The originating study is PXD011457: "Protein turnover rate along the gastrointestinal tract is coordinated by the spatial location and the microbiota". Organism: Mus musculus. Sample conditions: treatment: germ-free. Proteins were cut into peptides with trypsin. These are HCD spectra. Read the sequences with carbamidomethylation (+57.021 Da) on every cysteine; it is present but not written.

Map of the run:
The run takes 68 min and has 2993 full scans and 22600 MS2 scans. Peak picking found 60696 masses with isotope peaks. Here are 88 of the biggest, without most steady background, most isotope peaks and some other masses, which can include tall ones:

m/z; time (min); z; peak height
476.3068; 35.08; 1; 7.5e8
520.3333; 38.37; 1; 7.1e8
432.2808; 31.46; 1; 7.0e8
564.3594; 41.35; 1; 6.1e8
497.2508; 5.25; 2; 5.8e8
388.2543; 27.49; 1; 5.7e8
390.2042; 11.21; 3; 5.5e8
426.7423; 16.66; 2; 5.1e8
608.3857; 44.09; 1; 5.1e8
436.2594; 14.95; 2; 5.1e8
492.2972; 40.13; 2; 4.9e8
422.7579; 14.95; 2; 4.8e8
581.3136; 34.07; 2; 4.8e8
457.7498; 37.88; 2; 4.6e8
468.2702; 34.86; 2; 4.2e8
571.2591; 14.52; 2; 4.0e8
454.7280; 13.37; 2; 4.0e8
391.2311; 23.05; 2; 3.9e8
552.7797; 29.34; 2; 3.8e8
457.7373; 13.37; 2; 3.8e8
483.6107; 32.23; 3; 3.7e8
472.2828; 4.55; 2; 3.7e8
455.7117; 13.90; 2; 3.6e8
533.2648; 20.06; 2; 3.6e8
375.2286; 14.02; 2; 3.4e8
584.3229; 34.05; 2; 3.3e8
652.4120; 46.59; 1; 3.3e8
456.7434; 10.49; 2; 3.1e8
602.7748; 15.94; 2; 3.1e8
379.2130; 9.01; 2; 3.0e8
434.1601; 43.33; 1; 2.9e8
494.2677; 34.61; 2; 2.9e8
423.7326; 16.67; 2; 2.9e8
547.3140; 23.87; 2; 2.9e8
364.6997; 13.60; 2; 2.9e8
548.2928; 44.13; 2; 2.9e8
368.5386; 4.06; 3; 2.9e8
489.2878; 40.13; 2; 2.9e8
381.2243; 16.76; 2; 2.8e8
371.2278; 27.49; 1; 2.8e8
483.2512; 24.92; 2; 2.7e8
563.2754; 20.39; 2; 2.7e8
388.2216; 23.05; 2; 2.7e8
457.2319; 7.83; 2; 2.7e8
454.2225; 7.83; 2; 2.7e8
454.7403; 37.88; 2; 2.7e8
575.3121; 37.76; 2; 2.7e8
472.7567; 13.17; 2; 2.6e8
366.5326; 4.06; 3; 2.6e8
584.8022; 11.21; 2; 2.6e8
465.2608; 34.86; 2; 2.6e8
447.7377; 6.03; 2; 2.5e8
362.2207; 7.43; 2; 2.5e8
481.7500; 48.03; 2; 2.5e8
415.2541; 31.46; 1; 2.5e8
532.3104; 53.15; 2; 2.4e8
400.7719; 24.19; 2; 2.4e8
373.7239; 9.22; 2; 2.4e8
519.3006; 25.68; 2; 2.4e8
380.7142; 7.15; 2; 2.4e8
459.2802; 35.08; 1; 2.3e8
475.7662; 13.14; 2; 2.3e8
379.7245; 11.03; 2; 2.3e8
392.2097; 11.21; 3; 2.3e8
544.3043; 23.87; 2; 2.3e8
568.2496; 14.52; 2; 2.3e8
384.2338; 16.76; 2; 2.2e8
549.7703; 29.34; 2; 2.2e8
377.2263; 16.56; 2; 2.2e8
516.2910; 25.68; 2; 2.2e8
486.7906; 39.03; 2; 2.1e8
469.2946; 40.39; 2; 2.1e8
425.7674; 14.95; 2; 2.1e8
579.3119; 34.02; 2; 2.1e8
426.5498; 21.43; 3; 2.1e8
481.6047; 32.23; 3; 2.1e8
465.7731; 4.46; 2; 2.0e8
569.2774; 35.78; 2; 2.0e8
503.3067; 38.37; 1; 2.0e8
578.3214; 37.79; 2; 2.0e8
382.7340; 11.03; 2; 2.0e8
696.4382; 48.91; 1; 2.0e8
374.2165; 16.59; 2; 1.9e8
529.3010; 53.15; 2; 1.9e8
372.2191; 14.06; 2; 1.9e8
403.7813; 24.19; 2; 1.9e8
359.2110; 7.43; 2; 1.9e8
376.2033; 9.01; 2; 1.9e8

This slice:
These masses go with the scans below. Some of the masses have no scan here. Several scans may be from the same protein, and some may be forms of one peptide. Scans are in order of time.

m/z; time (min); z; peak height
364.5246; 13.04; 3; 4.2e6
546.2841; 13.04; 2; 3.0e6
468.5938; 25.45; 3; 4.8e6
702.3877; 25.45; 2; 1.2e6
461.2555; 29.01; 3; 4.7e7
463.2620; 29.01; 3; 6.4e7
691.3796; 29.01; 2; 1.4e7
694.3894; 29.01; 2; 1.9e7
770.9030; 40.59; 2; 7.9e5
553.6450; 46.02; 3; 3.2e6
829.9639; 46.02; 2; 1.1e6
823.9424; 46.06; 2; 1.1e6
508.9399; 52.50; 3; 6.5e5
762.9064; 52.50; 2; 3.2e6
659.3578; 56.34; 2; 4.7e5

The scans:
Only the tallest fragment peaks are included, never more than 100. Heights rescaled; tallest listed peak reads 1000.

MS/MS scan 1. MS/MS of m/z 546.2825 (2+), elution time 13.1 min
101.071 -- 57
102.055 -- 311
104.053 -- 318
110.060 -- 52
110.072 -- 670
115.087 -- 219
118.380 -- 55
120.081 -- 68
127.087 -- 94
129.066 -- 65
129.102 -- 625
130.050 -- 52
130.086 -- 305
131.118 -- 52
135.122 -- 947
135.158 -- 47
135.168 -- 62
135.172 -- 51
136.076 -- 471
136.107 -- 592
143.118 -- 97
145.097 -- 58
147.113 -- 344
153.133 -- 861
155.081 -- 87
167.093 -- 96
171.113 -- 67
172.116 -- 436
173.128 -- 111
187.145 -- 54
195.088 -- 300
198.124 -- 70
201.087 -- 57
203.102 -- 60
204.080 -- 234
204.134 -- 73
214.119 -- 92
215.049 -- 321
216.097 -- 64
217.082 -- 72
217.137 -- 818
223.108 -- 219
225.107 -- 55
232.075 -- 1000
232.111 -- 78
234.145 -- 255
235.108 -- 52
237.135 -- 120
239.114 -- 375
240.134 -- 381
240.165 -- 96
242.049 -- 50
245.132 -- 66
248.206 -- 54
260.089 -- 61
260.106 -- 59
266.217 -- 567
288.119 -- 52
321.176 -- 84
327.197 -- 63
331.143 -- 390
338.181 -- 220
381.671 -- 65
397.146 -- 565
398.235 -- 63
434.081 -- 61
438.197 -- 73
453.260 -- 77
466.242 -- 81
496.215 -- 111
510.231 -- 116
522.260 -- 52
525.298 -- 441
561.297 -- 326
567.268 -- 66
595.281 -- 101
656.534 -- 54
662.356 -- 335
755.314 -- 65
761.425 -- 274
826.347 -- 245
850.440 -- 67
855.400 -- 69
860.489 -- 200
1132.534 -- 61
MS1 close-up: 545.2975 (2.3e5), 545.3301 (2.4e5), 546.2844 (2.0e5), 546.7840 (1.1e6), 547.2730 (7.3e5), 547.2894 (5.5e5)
Matched peaks: y1 at 153.133, y2 at 266.217, y5 at 525.298, y6 at 662.356, y7 at 761.425, y8 at 860.489, b2 at 232.075, b3 at 331.143, b5 at 567.268, b8 at 826.347, y1-H2O at 135.122, y1-NH3 at 136.107, y2-H2O at 248.206, a2 at 204.080, int(GSD) at 260.089, int(HGSD) at 397.146, immonium H at 110.072
Shortlist:
* ACVVHGSDLK(+6.02) | 0.99

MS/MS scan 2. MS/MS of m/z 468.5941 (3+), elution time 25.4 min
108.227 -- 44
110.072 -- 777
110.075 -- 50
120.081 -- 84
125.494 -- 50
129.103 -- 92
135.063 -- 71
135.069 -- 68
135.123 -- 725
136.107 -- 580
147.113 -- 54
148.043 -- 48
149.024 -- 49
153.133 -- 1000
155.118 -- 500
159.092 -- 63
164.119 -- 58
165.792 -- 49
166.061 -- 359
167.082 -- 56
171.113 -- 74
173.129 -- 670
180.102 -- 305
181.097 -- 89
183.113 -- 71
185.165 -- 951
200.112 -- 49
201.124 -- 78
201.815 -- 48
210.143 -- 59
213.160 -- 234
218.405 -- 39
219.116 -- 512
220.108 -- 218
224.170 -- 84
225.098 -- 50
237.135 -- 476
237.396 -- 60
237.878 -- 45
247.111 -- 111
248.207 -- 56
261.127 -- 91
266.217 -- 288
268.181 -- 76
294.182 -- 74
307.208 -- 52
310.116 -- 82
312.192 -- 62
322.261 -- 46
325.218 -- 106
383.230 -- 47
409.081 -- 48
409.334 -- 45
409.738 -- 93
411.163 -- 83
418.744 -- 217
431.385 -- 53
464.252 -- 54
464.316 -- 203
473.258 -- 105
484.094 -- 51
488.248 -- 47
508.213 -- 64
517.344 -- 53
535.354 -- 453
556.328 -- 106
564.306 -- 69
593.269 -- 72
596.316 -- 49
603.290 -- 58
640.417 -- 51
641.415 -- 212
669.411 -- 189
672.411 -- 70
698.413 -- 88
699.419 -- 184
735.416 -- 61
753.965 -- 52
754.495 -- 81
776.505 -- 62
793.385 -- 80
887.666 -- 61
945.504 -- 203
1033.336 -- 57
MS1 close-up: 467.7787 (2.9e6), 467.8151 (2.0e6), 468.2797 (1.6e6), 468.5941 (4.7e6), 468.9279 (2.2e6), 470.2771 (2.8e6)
Matched peaks: y1 at 153.133, y2 at 224.170, y3 at 325.218, y5 at 535.354, y5^2 at 268.181, y6 at 672.411, y9 at 945.504, y9^2 at 473.258, y11^2 at 596.316, b2 at 213.160, y1-H2O at 135.123, y1-NH3 at 136.107, y3-H2O at 307.208, y5-H2O at 517.344, y9-H2O^2 at 464.252, a2 at 185.165, int(PIT-H2O) at 294.182, int(GDH) at 310.116, int(PIT) at 312.192, int(PITA) at 383.230, int(TGDH) at 411.163, immonium H at 110.072
Shortlist:
* VIM(+15.99)VTGDHPITAK(+6.02) | 0.99

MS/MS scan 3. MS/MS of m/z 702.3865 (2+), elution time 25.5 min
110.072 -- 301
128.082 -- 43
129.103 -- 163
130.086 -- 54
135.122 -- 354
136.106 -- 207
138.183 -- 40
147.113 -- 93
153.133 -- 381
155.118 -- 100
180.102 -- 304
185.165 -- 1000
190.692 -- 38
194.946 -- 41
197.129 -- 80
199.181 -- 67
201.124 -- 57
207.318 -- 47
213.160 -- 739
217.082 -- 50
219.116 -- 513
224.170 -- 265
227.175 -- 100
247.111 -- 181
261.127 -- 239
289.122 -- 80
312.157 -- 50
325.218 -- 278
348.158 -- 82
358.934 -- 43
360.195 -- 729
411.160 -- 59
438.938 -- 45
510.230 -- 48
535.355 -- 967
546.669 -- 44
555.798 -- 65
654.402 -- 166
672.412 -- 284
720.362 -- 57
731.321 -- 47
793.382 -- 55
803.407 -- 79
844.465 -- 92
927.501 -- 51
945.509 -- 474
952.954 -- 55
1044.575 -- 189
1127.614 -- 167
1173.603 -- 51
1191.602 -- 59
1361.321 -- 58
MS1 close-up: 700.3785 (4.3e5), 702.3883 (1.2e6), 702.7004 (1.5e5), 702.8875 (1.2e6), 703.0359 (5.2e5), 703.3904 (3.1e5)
Same neutral mass as scan 2, in a different charge state and at about the same time. Shared peaks include scan 2's b2, y1, y2, y3, y5, y6 and y9.
Matched peaks: y1 at 153.133, y2 at 224.170, y3 at 325.218, y5 at 535.355, y6 at 672.412, y8 at 844.465, y9 at 945.509, y10 at 1044.575, y11 at 1191.602, b2 at 213.160, b3 at 360.195, y1-H2O at 135.122, y1-NH3 at 136.106, y6-H2O at 654.402, y9-H2O at 927.501, y11-CH4SO at 1127.614, y11-H2O at 1173.603, a2 at 185.165, int(VT) at 201.124, int(M(+15.99)V-CO) at 219.116, int(M(+15.99)V) at 247.111, int(IM(+15.99)) at 261.127, int(M(+15.99)VT) at 348.158, int(TGDH) at 411.160, immonium H at 110.072
Shortlist:
* VIM(+15.99)VTGDHPITAK(+6.02) | 0.99

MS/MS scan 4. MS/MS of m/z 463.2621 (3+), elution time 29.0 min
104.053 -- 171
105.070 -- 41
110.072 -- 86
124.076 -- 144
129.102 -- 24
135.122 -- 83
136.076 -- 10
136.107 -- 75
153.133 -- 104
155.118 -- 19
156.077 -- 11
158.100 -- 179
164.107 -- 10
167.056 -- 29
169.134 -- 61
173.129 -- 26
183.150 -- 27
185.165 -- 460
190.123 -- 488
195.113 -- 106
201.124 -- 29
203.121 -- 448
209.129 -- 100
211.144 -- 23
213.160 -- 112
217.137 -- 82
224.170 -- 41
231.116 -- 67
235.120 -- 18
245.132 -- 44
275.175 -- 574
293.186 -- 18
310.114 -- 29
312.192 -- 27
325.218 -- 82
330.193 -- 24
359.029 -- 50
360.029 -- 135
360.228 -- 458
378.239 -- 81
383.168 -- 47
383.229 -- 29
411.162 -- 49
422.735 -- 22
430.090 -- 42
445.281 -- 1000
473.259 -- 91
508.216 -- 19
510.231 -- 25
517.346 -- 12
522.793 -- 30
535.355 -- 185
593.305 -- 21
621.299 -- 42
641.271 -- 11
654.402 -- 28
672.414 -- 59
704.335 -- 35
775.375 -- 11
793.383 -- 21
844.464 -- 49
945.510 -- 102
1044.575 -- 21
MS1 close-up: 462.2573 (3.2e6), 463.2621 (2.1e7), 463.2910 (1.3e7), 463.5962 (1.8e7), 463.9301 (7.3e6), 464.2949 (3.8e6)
Against scan 3, this peptide measures about 15.99 Da lighter. Shared peaks include scan 3's y1, y2, y3, y5, y6, y8, y9 and y10.
Matched peaks: y1 at 153.133, y2 at 224.170, y3 at 325.218, y5 at 535.355, y6 at 672.414, y8 at 844.464, y8^2 at 422.735, y9 at 945.510, y9^2 at 473.259, y10 at 1044.575, y10^2 at 522.793, b2 at 213.160, y1-H2O at 135.122, y1-NH3 at 136.107, y4-NH3^2 at 211.144, y5-H2O at 517.346, y6-H2O at 654.402, a2 at 185.165, int(GDH) at 310.114, int(PIT) at 312.192, int(PITA) at 383.229, int(TGDH) at 411.162, immonium M at 104.053, immonium H at 110.072
Shortlist:
* VIMVTGDHPITAK(+6.02) | 0.99

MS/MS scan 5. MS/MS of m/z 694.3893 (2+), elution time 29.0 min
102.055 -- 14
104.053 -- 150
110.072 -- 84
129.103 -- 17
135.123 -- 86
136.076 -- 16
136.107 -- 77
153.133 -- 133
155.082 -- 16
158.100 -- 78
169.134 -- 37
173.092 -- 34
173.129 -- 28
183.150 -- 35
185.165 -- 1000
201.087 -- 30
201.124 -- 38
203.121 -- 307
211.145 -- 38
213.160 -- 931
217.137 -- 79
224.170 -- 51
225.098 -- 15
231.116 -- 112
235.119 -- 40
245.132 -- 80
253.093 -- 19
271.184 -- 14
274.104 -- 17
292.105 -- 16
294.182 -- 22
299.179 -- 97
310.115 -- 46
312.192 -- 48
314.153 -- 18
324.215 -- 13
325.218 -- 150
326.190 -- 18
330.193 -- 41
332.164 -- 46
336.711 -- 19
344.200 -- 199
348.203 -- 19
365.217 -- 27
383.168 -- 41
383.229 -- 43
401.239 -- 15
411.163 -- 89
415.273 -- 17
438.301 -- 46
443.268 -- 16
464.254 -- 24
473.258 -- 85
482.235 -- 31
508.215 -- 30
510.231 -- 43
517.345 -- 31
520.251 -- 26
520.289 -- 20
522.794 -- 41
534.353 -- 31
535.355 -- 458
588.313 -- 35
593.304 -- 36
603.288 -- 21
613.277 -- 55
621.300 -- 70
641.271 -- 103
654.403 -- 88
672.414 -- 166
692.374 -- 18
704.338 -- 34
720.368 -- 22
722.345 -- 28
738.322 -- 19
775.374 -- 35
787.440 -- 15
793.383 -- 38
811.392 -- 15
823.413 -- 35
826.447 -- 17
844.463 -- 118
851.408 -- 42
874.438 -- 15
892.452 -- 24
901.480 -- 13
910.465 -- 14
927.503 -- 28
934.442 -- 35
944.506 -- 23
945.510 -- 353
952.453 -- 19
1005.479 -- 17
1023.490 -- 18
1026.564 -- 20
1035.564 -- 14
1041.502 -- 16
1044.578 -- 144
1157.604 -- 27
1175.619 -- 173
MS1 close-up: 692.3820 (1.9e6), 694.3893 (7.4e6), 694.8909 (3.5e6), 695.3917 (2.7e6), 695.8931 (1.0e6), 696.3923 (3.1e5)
The same neutral mass as scan 4, in a different charge state and at about the same time. The peaks in common include scan 4's y3, y5, y6, y8, y9, y9^2, y10 and y10^2.
Matched peaks: y1 at 153.133, y2 at 224.170, y3 at 325.218, y4 at 438.301, y5 at 535.355, y6 at 672.414, y6^2 at 336.711, y7 at 787.440, y8 at 844.463, y9 at 945.510, y9^2 at 473.258, y10 at 1044.578, y10^2 at 522.794, y11 at 1175.619, y11^2 at 588.313, b2 at 213.160, b3 at 344.200, b4 at 443.268, y1-H2O at 135.123, y1-NH3 at 136.107, y5-H2O at 517.345, y6-H2O at 654.403, y8-H2O at 826.447, y9-H2O at 927.503, y9-H2O^2 at 464.254, y10-H2O at 1026.564, y11-H2O at 1157.604, b3-H2O at 326.190, a2 at 185.165, a4 at 415.273, int(TA-H2O) at 155.082, int(TA) at 173.092, int(VT-CO) at 173.129, int(PI-CO) at 183.150, int(VT) at 201.124, int(MV-CO) at 203.121, int(PI) at 211.145, int(IM-CO) at 217.137, int(DH-CO) at 225.098, int(MV) at 231.116, int(HP) at 235.119, int(IM) at 245.132, int(DH) at 253.093, int(TGD) at 274.104, int(PIT-H2O) at 294.182, int(GDH) at 310.115, int(PIT) at 312.192, int(MVT-H2O) at 314.153, int(MVT) at 332.164, int(HPI) at 348.203, int(PITA) at 383.229, int(TGDH) at 411.163, immonium M at 104.053, immonium H at 110.072
Shortlist:
* VIMVTGDHPITAK(+6.02) | 0.99

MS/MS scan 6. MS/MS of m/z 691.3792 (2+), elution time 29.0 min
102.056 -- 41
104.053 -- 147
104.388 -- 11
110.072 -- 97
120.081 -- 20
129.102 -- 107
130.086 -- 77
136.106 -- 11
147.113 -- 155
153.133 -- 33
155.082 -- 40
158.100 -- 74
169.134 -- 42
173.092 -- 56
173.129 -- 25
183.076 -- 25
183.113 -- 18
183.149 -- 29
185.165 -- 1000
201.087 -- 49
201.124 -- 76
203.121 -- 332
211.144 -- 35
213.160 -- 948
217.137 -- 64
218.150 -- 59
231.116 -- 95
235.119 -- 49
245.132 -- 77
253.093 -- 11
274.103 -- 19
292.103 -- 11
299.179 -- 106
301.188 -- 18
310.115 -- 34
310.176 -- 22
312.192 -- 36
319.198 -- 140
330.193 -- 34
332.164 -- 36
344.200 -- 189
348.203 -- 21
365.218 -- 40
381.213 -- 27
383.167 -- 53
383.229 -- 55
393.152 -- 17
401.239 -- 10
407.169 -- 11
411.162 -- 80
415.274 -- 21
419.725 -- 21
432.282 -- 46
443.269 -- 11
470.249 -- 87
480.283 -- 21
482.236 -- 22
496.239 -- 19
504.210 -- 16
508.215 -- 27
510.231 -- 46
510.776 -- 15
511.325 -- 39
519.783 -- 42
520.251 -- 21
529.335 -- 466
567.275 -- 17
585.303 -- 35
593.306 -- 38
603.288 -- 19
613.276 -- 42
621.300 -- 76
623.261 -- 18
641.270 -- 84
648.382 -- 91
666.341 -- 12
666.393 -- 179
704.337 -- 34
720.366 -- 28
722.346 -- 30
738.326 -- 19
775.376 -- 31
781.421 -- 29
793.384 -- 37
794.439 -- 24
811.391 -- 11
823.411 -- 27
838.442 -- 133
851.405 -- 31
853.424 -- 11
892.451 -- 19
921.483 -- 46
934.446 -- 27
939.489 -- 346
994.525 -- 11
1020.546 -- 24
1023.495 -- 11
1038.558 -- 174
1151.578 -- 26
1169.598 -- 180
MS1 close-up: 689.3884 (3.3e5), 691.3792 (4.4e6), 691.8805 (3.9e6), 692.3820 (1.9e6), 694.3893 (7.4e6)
Compared with scan 5, this peptide measures about 6.02 Da lighter. Recurring here: scan 5's b2, b3 and b4. Shifted by that mass: that scan's y1 to 147.113, y2 to 218.150, y3 to 319.198, y4 to 432.282, y5 to 529.335.
Matched peaks: y1 at 147.113, y2 at 218.150, y3 at 319.198, y4 at 432.282, y5 at 529.335, y6 at 666.393, y7 at 781.421, y8 at 838.442, y8^2 at 419.725, y9 at 939.489, y9^2 at 470.249, y10 at 1038.558, y10^2 at 519.783, y11 at 1169.598, y11^2 at 585.303, b2 at 213.160, b3 at 344.200, b4 at 443.269, b8 at 853.424, y1-H2O at 129.102, y1-NH3 at 130.086, y2-NH3 at 201.124, y3-H2O at 301.188, y5-H2O at 511.325, y6-H2O at 648.382, y9-H2O at 921.483, y10-H2O at 1020.546, y10-H2O^2 at 510.776, y11-H2O at 1151.578, a2 at 185.165, a4 at 415.274, int(TA-H2O) at 155.082, int(TA) at 173.092, int(PI-CO) at 183.149, int(MV-CO) at 203.121, int(PI) at 211.144, int(IM-CO) at 217.137, int(MV) at 231.116, int(HP) at 235.119, int(IM) at 245.132, int(DH) at 253.093, int(TGD) at 274.103, int(GDH) at 310.115, int(PIT) at 312.192, int(MVT) at 332.164, int(HPI) at 348.203, int(PITA) at 383.229, int(GDHP) at 407.169, int(TGDH) at 411.162, immonium M at 104.053, immonium H at 110.072
Shortlist:
* VIMVTGDHPITAK | 0.99

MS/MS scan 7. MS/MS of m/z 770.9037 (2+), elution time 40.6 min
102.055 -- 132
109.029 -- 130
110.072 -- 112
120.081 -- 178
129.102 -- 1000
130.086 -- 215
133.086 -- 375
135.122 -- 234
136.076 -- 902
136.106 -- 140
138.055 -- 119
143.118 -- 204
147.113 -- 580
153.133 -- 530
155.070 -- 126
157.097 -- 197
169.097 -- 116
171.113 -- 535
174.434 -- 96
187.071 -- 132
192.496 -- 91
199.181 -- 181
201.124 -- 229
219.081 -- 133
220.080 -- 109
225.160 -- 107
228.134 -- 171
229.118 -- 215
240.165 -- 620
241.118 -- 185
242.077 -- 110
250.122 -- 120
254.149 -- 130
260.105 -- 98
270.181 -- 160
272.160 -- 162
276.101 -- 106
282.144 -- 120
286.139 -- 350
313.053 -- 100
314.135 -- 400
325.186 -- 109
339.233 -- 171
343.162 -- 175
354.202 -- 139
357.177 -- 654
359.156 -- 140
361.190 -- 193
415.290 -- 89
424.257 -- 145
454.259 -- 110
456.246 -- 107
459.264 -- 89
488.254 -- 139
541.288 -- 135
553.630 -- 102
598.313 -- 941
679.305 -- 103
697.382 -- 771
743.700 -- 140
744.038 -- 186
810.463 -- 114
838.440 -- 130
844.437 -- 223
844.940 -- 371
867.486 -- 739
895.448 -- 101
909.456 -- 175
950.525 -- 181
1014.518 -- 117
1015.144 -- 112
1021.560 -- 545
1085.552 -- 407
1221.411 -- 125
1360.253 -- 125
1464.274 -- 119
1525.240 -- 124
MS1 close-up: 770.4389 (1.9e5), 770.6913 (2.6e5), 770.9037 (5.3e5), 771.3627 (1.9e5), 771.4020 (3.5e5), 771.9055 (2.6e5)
Matched peaks: y1 at 153.133, y2 at 240.165, y3 at 339.233, y4 at 454.259, y5 at 541.288, y6 at 598.313, y7 at 697.382, y8 at 810.463, y9 at 867.486, y10 at 1014.518, y11 at 1085.552, b2 at 187.071, b4 at 357.177, b5 at 456.246, y1-H2O at 135.122, y1-NH3 at 136.106, y10-CH4SO at 950.525, y11-CH4SO at 1021.560, b3-H2O at 282.144, a3 at 272.160, int(GVA) at 228.134, int(IGV) at 270.181, int(AM(+15.99)G) at 276.101, int(DIG) at 286.139, int(VGSD) at 359.156
Shortlist:
* ADIGVAM(+15.99)GIVGSDVSK(+6.02) | 0.99

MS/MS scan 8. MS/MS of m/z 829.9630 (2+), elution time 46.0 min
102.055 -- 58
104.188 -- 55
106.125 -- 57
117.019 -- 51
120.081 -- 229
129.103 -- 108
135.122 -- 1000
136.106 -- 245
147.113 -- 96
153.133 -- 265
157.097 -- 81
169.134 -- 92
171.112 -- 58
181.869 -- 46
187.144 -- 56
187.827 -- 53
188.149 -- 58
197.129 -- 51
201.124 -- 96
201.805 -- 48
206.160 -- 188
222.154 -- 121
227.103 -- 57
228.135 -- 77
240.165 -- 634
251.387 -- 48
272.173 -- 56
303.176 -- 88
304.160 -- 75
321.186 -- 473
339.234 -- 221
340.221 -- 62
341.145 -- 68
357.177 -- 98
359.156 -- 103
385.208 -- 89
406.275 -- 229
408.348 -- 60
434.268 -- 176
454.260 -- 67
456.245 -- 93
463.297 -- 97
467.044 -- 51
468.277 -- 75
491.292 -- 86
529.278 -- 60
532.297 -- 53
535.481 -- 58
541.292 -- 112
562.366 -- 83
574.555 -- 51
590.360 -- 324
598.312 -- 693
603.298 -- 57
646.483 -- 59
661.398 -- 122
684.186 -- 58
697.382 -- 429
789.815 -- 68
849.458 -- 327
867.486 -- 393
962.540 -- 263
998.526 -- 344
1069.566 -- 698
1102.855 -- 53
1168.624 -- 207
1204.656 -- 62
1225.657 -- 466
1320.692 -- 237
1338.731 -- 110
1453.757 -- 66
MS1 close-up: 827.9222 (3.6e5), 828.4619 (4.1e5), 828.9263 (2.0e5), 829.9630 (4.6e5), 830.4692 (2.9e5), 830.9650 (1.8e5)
Relative to scan 7, the neutral mass is about 118.12 Da heavier. Recurring here: that scan's y1, y2, y3, y4, y5, y6, y7 and y9.
Matched peaks: y1 at 153.133, y2 at 240.165, y3 at 339.234, y4 at 454.260, y5 at 541.292, y6 at 598.312, y7 at 697.382, y9 at 867.486, y10 at 998.526, y11 at 1069.566, y12 at 1168.624, y13 at 1225.657, y14 at 1338.731, y15 at 1453.757, b2 at 206.160, b3 at 321.186, b4 at 434.268, b5 at 491.292, b6 at 590.360, b7 at 661.398, b9 at 849.458, b10 at 962.540, b14 at 1320.692, y1-H2O at 135.122, y1-NH3 at 136.106, y2-H2O at 222.154, b2-H2O at 188.149, b3-H2O at 303.176, b3-NH3 at 304.160, a4 at 406.275, a5 at 463.297, a6 at 562.366, int(GV-CO) at 129.103, int(GV) at 157.097, int(IG) at 171.112, int(GVA) at 228.135, int(ADIG) at 357.177, int(VGSD) at 359.156, int(DIGV) at 385.208
Shortlist:
* K(+6.02)ADIGVAMGIVGSDVSK(+6.02) | 0.99

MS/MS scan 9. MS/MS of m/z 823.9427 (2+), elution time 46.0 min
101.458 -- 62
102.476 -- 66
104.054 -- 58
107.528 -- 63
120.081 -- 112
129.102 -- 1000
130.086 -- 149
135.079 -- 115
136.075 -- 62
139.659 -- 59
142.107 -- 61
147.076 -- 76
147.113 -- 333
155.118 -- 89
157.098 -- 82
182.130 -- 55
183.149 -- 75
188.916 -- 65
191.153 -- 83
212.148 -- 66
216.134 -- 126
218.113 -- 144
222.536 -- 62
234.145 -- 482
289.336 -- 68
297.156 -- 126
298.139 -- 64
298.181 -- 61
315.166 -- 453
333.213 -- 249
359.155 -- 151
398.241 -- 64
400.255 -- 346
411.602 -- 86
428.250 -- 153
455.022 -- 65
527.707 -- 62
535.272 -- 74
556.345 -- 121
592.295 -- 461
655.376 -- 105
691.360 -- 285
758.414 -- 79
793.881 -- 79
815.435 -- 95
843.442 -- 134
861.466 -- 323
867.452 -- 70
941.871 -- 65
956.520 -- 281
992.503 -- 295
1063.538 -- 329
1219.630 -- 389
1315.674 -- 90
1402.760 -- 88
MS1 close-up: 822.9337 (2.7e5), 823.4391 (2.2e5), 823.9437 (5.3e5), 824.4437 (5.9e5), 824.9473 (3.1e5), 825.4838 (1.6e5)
Matched peaks: y1 at 147.113, y2 at 234.145, y3 at 333.213, y5 at 535.272, y6 at 592.295, y7 at 691.360, y9 at 861.466, y10 at 992.503, y11 at 1063.538, y13 at 1219.630, b3 at 315.166, b4 at 428.250, b7 at 655.376, b9 at 843.442, b10 at 956.520, y1-H2O at 129.102, y1-NH3 at 130.086, y2-H2O at 216.134, b2-H2O at 182.130, b3-H2O at 297.156, b3-NH3 at 298.139, a4 at 400.255, precursor-NH3^2 at 815.435, int(GV) at 157.098, int(VGSD) at 359.155, immonium M at 104.054
Shortlist:
* KADIGVAMGIVGSDVSK | 0.99

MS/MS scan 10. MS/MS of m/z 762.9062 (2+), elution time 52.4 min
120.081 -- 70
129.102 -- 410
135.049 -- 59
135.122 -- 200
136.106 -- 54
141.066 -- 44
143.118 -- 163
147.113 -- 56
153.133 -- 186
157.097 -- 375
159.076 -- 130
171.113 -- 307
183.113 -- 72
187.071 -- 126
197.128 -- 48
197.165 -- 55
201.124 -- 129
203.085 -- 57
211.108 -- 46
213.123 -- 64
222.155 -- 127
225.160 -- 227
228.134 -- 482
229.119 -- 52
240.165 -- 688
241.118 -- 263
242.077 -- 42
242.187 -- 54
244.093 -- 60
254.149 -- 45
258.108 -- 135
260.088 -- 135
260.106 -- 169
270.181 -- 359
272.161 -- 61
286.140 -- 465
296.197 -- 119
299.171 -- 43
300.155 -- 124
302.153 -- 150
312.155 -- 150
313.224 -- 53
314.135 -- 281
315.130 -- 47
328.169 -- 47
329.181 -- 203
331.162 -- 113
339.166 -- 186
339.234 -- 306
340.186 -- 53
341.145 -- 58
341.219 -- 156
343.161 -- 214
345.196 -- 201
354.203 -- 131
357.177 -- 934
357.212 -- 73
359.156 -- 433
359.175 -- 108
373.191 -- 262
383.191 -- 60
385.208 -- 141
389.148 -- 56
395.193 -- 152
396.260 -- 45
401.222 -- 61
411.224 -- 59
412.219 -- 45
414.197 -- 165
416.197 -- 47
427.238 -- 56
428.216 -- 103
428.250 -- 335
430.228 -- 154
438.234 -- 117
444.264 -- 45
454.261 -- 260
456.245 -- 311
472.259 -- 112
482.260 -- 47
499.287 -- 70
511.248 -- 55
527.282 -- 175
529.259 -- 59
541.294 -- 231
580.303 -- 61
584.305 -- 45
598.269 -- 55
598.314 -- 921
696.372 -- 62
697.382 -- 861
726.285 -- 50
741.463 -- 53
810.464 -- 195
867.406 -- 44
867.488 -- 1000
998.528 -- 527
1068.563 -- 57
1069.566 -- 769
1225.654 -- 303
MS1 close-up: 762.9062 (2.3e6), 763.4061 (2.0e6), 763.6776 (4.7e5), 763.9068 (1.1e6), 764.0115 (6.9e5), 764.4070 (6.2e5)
Relative to scan 7, the neutral mass is about 15.99 Da lighter. The peaks in common include scan 7's y2, y3, y4, y5, y6, y7, y8 and y9. Moved by the same mass: that scan's y10 to 998.528, y11 to 1069.566.
Matched peaks: y1 at 153.133, y2 at 240.165, y3 at 339.234, y4 at 454.261, y5 at 541.294, y6 at 598.314, y7 at 697.382, y8 at 810.464, y9 at 867.488, y10 at 998.528, y11 at 1069.566, y13 at 1225.654, b2 at 187.071, b3 at 300.155, b4 at 357.177, b5 at 456.245, b6 at 527.282, y1-H2O at 135.122, y1-NH3 at 136.106, y2-H2O at 222.155, y6-H2O at 580.303, b4-H2O at 339.166, b5-H2O at 438.234, a2 at 159.076, a3 at 272.161, a4 at 329.181, a5 at 428.250, a6 at 499.287, int(GV-CO) at 129.102, int(IG-CO) at 143.118, int(GV) at 157.097, int(IG) at 171.113, int(DI-CO) at 201.124, int(AM) at 203.085, int(GVA) at 228.134, int(DI) at 229.119, int(GSD-H2O) at 242.077, int(GSD) at 260.088, int(AMG) at 260.106, int(IGV) at 270.181, int(DIG) at 286.140, int(VAM) at 302.153, int(IGVA) at 341.219, int(IVGS) at 357.212, int(VGSD) at 359.156, int(GVAM) at 359.175, int(AMGI) at 373.191, int(DIGV) at 385.208, int(MGIV) at 401.222
Shortlist:
* ADIGVAMGIVGSDVSK(+6.02) | 0.99

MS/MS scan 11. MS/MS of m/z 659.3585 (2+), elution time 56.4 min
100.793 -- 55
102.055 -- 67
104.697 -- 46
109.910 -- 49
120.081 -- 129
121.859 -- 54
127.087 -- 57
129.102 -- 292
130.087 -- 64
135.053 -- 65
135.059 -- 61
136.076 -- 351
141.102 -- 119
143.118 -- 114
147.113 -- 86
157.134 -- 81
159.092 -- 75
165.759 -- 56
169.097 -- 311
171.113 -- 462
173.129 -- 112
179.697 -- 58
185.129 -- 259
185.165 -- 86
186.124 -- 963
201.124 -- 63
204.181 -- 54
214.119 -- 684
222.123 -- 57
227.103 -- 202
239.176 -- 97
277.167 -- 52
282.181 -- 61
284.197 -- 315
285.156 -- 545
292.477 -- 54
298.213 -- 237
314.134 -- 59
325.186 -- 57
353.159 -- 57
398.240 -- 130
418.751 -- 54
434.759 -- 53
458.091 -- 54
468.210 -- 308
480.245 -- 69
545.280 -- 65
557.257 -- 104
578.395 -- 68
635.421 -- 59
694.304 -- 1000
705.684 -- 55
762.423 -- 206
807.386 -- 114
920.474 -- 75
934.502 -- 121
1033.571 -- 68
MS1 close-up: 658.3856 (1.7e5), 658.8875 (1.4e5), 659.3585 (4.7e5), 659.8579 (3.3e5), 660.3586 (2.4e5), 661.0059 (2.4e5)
Matched peaks: y5 at 694.304, y6 at 807.386, y7 at 920.474, y8 at 1033.571, b2 at 171.113, b3 at 285.156, b4 at 398.240, a2 at 143.118, immonium Y at 136.076
Shortlist:
* VANLLLCM(+15.99)YAK(+6.02) | 0.60
* other | 0.40

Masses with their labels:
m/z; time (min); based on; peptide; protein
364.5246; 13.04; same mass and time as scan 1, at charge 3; ACVVHGSDLK(+6.02); Atp1a1 (or a close relative)
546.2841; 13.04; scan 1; ACVVHGSDLK(+6.02); Atp1a1 (or a close relative)
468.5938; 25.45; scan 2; VIM(+15.99)VTGDHPITAK(+6.02); Atp1a1 (or a close relative)
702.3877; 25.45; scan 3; VIM(+15.99)VTGDHPITAK(+6.02); Atp1a1 (or a close relative)
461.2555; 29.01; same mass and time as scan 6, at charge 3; VIMVTGDHPITAK; Atp1a1 (or a close relative)
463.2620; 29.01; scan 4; VIMVTGDHPITAK(+6.02); Atp1a1 (or a close relative)
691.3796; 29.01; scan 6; VIMVTGDHPITAK; Atp1a1 (or a close relative)
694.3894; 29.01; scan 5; VIMVTGDHPITAK(+6.02); Atp1a1 (or a close relative)
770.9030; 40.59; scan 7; ADIGVAM(+15.99)GIVGSDVSK(+6.02); Atp1a1
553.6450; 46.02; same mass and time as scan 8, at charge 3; K(+6.02)ADIGVAMGIVGSDVSK(+6.02); Atp1a1
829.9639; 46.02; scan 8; K(+6.02)ADIGVAMGIVGSDVSK(+6.02); Atp1a1
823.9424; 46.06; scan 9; KADIGVAMGIVGSDVSK; Atp1a1
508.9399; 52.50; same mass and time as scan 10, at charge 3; ADIGVAMGIVGSDVSK(+6.02); Atp1a1
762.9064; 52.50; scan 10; ADIGVAMGIVGSDVSK(+6.02); Atp1a1
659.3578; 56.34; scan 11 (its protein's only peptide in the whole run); VANLLLCM(+15.99)YAK(+6.02) (uncertain); Lamtor2, if the peptide is right (rests on one peptide)

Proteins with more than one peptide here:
- Scans 1, 2, 3, 4, 5, 6, 7, 8, 9 and 10: 4 peptides of Sodium/potassium-transporting ATPase subunit alpha-1 (Atp1a1, Q8VDN2). These scans cover residues 613-625, 662-671 and 727-743 of its 1023 residues. 2 of the peptides could also come from a close relative.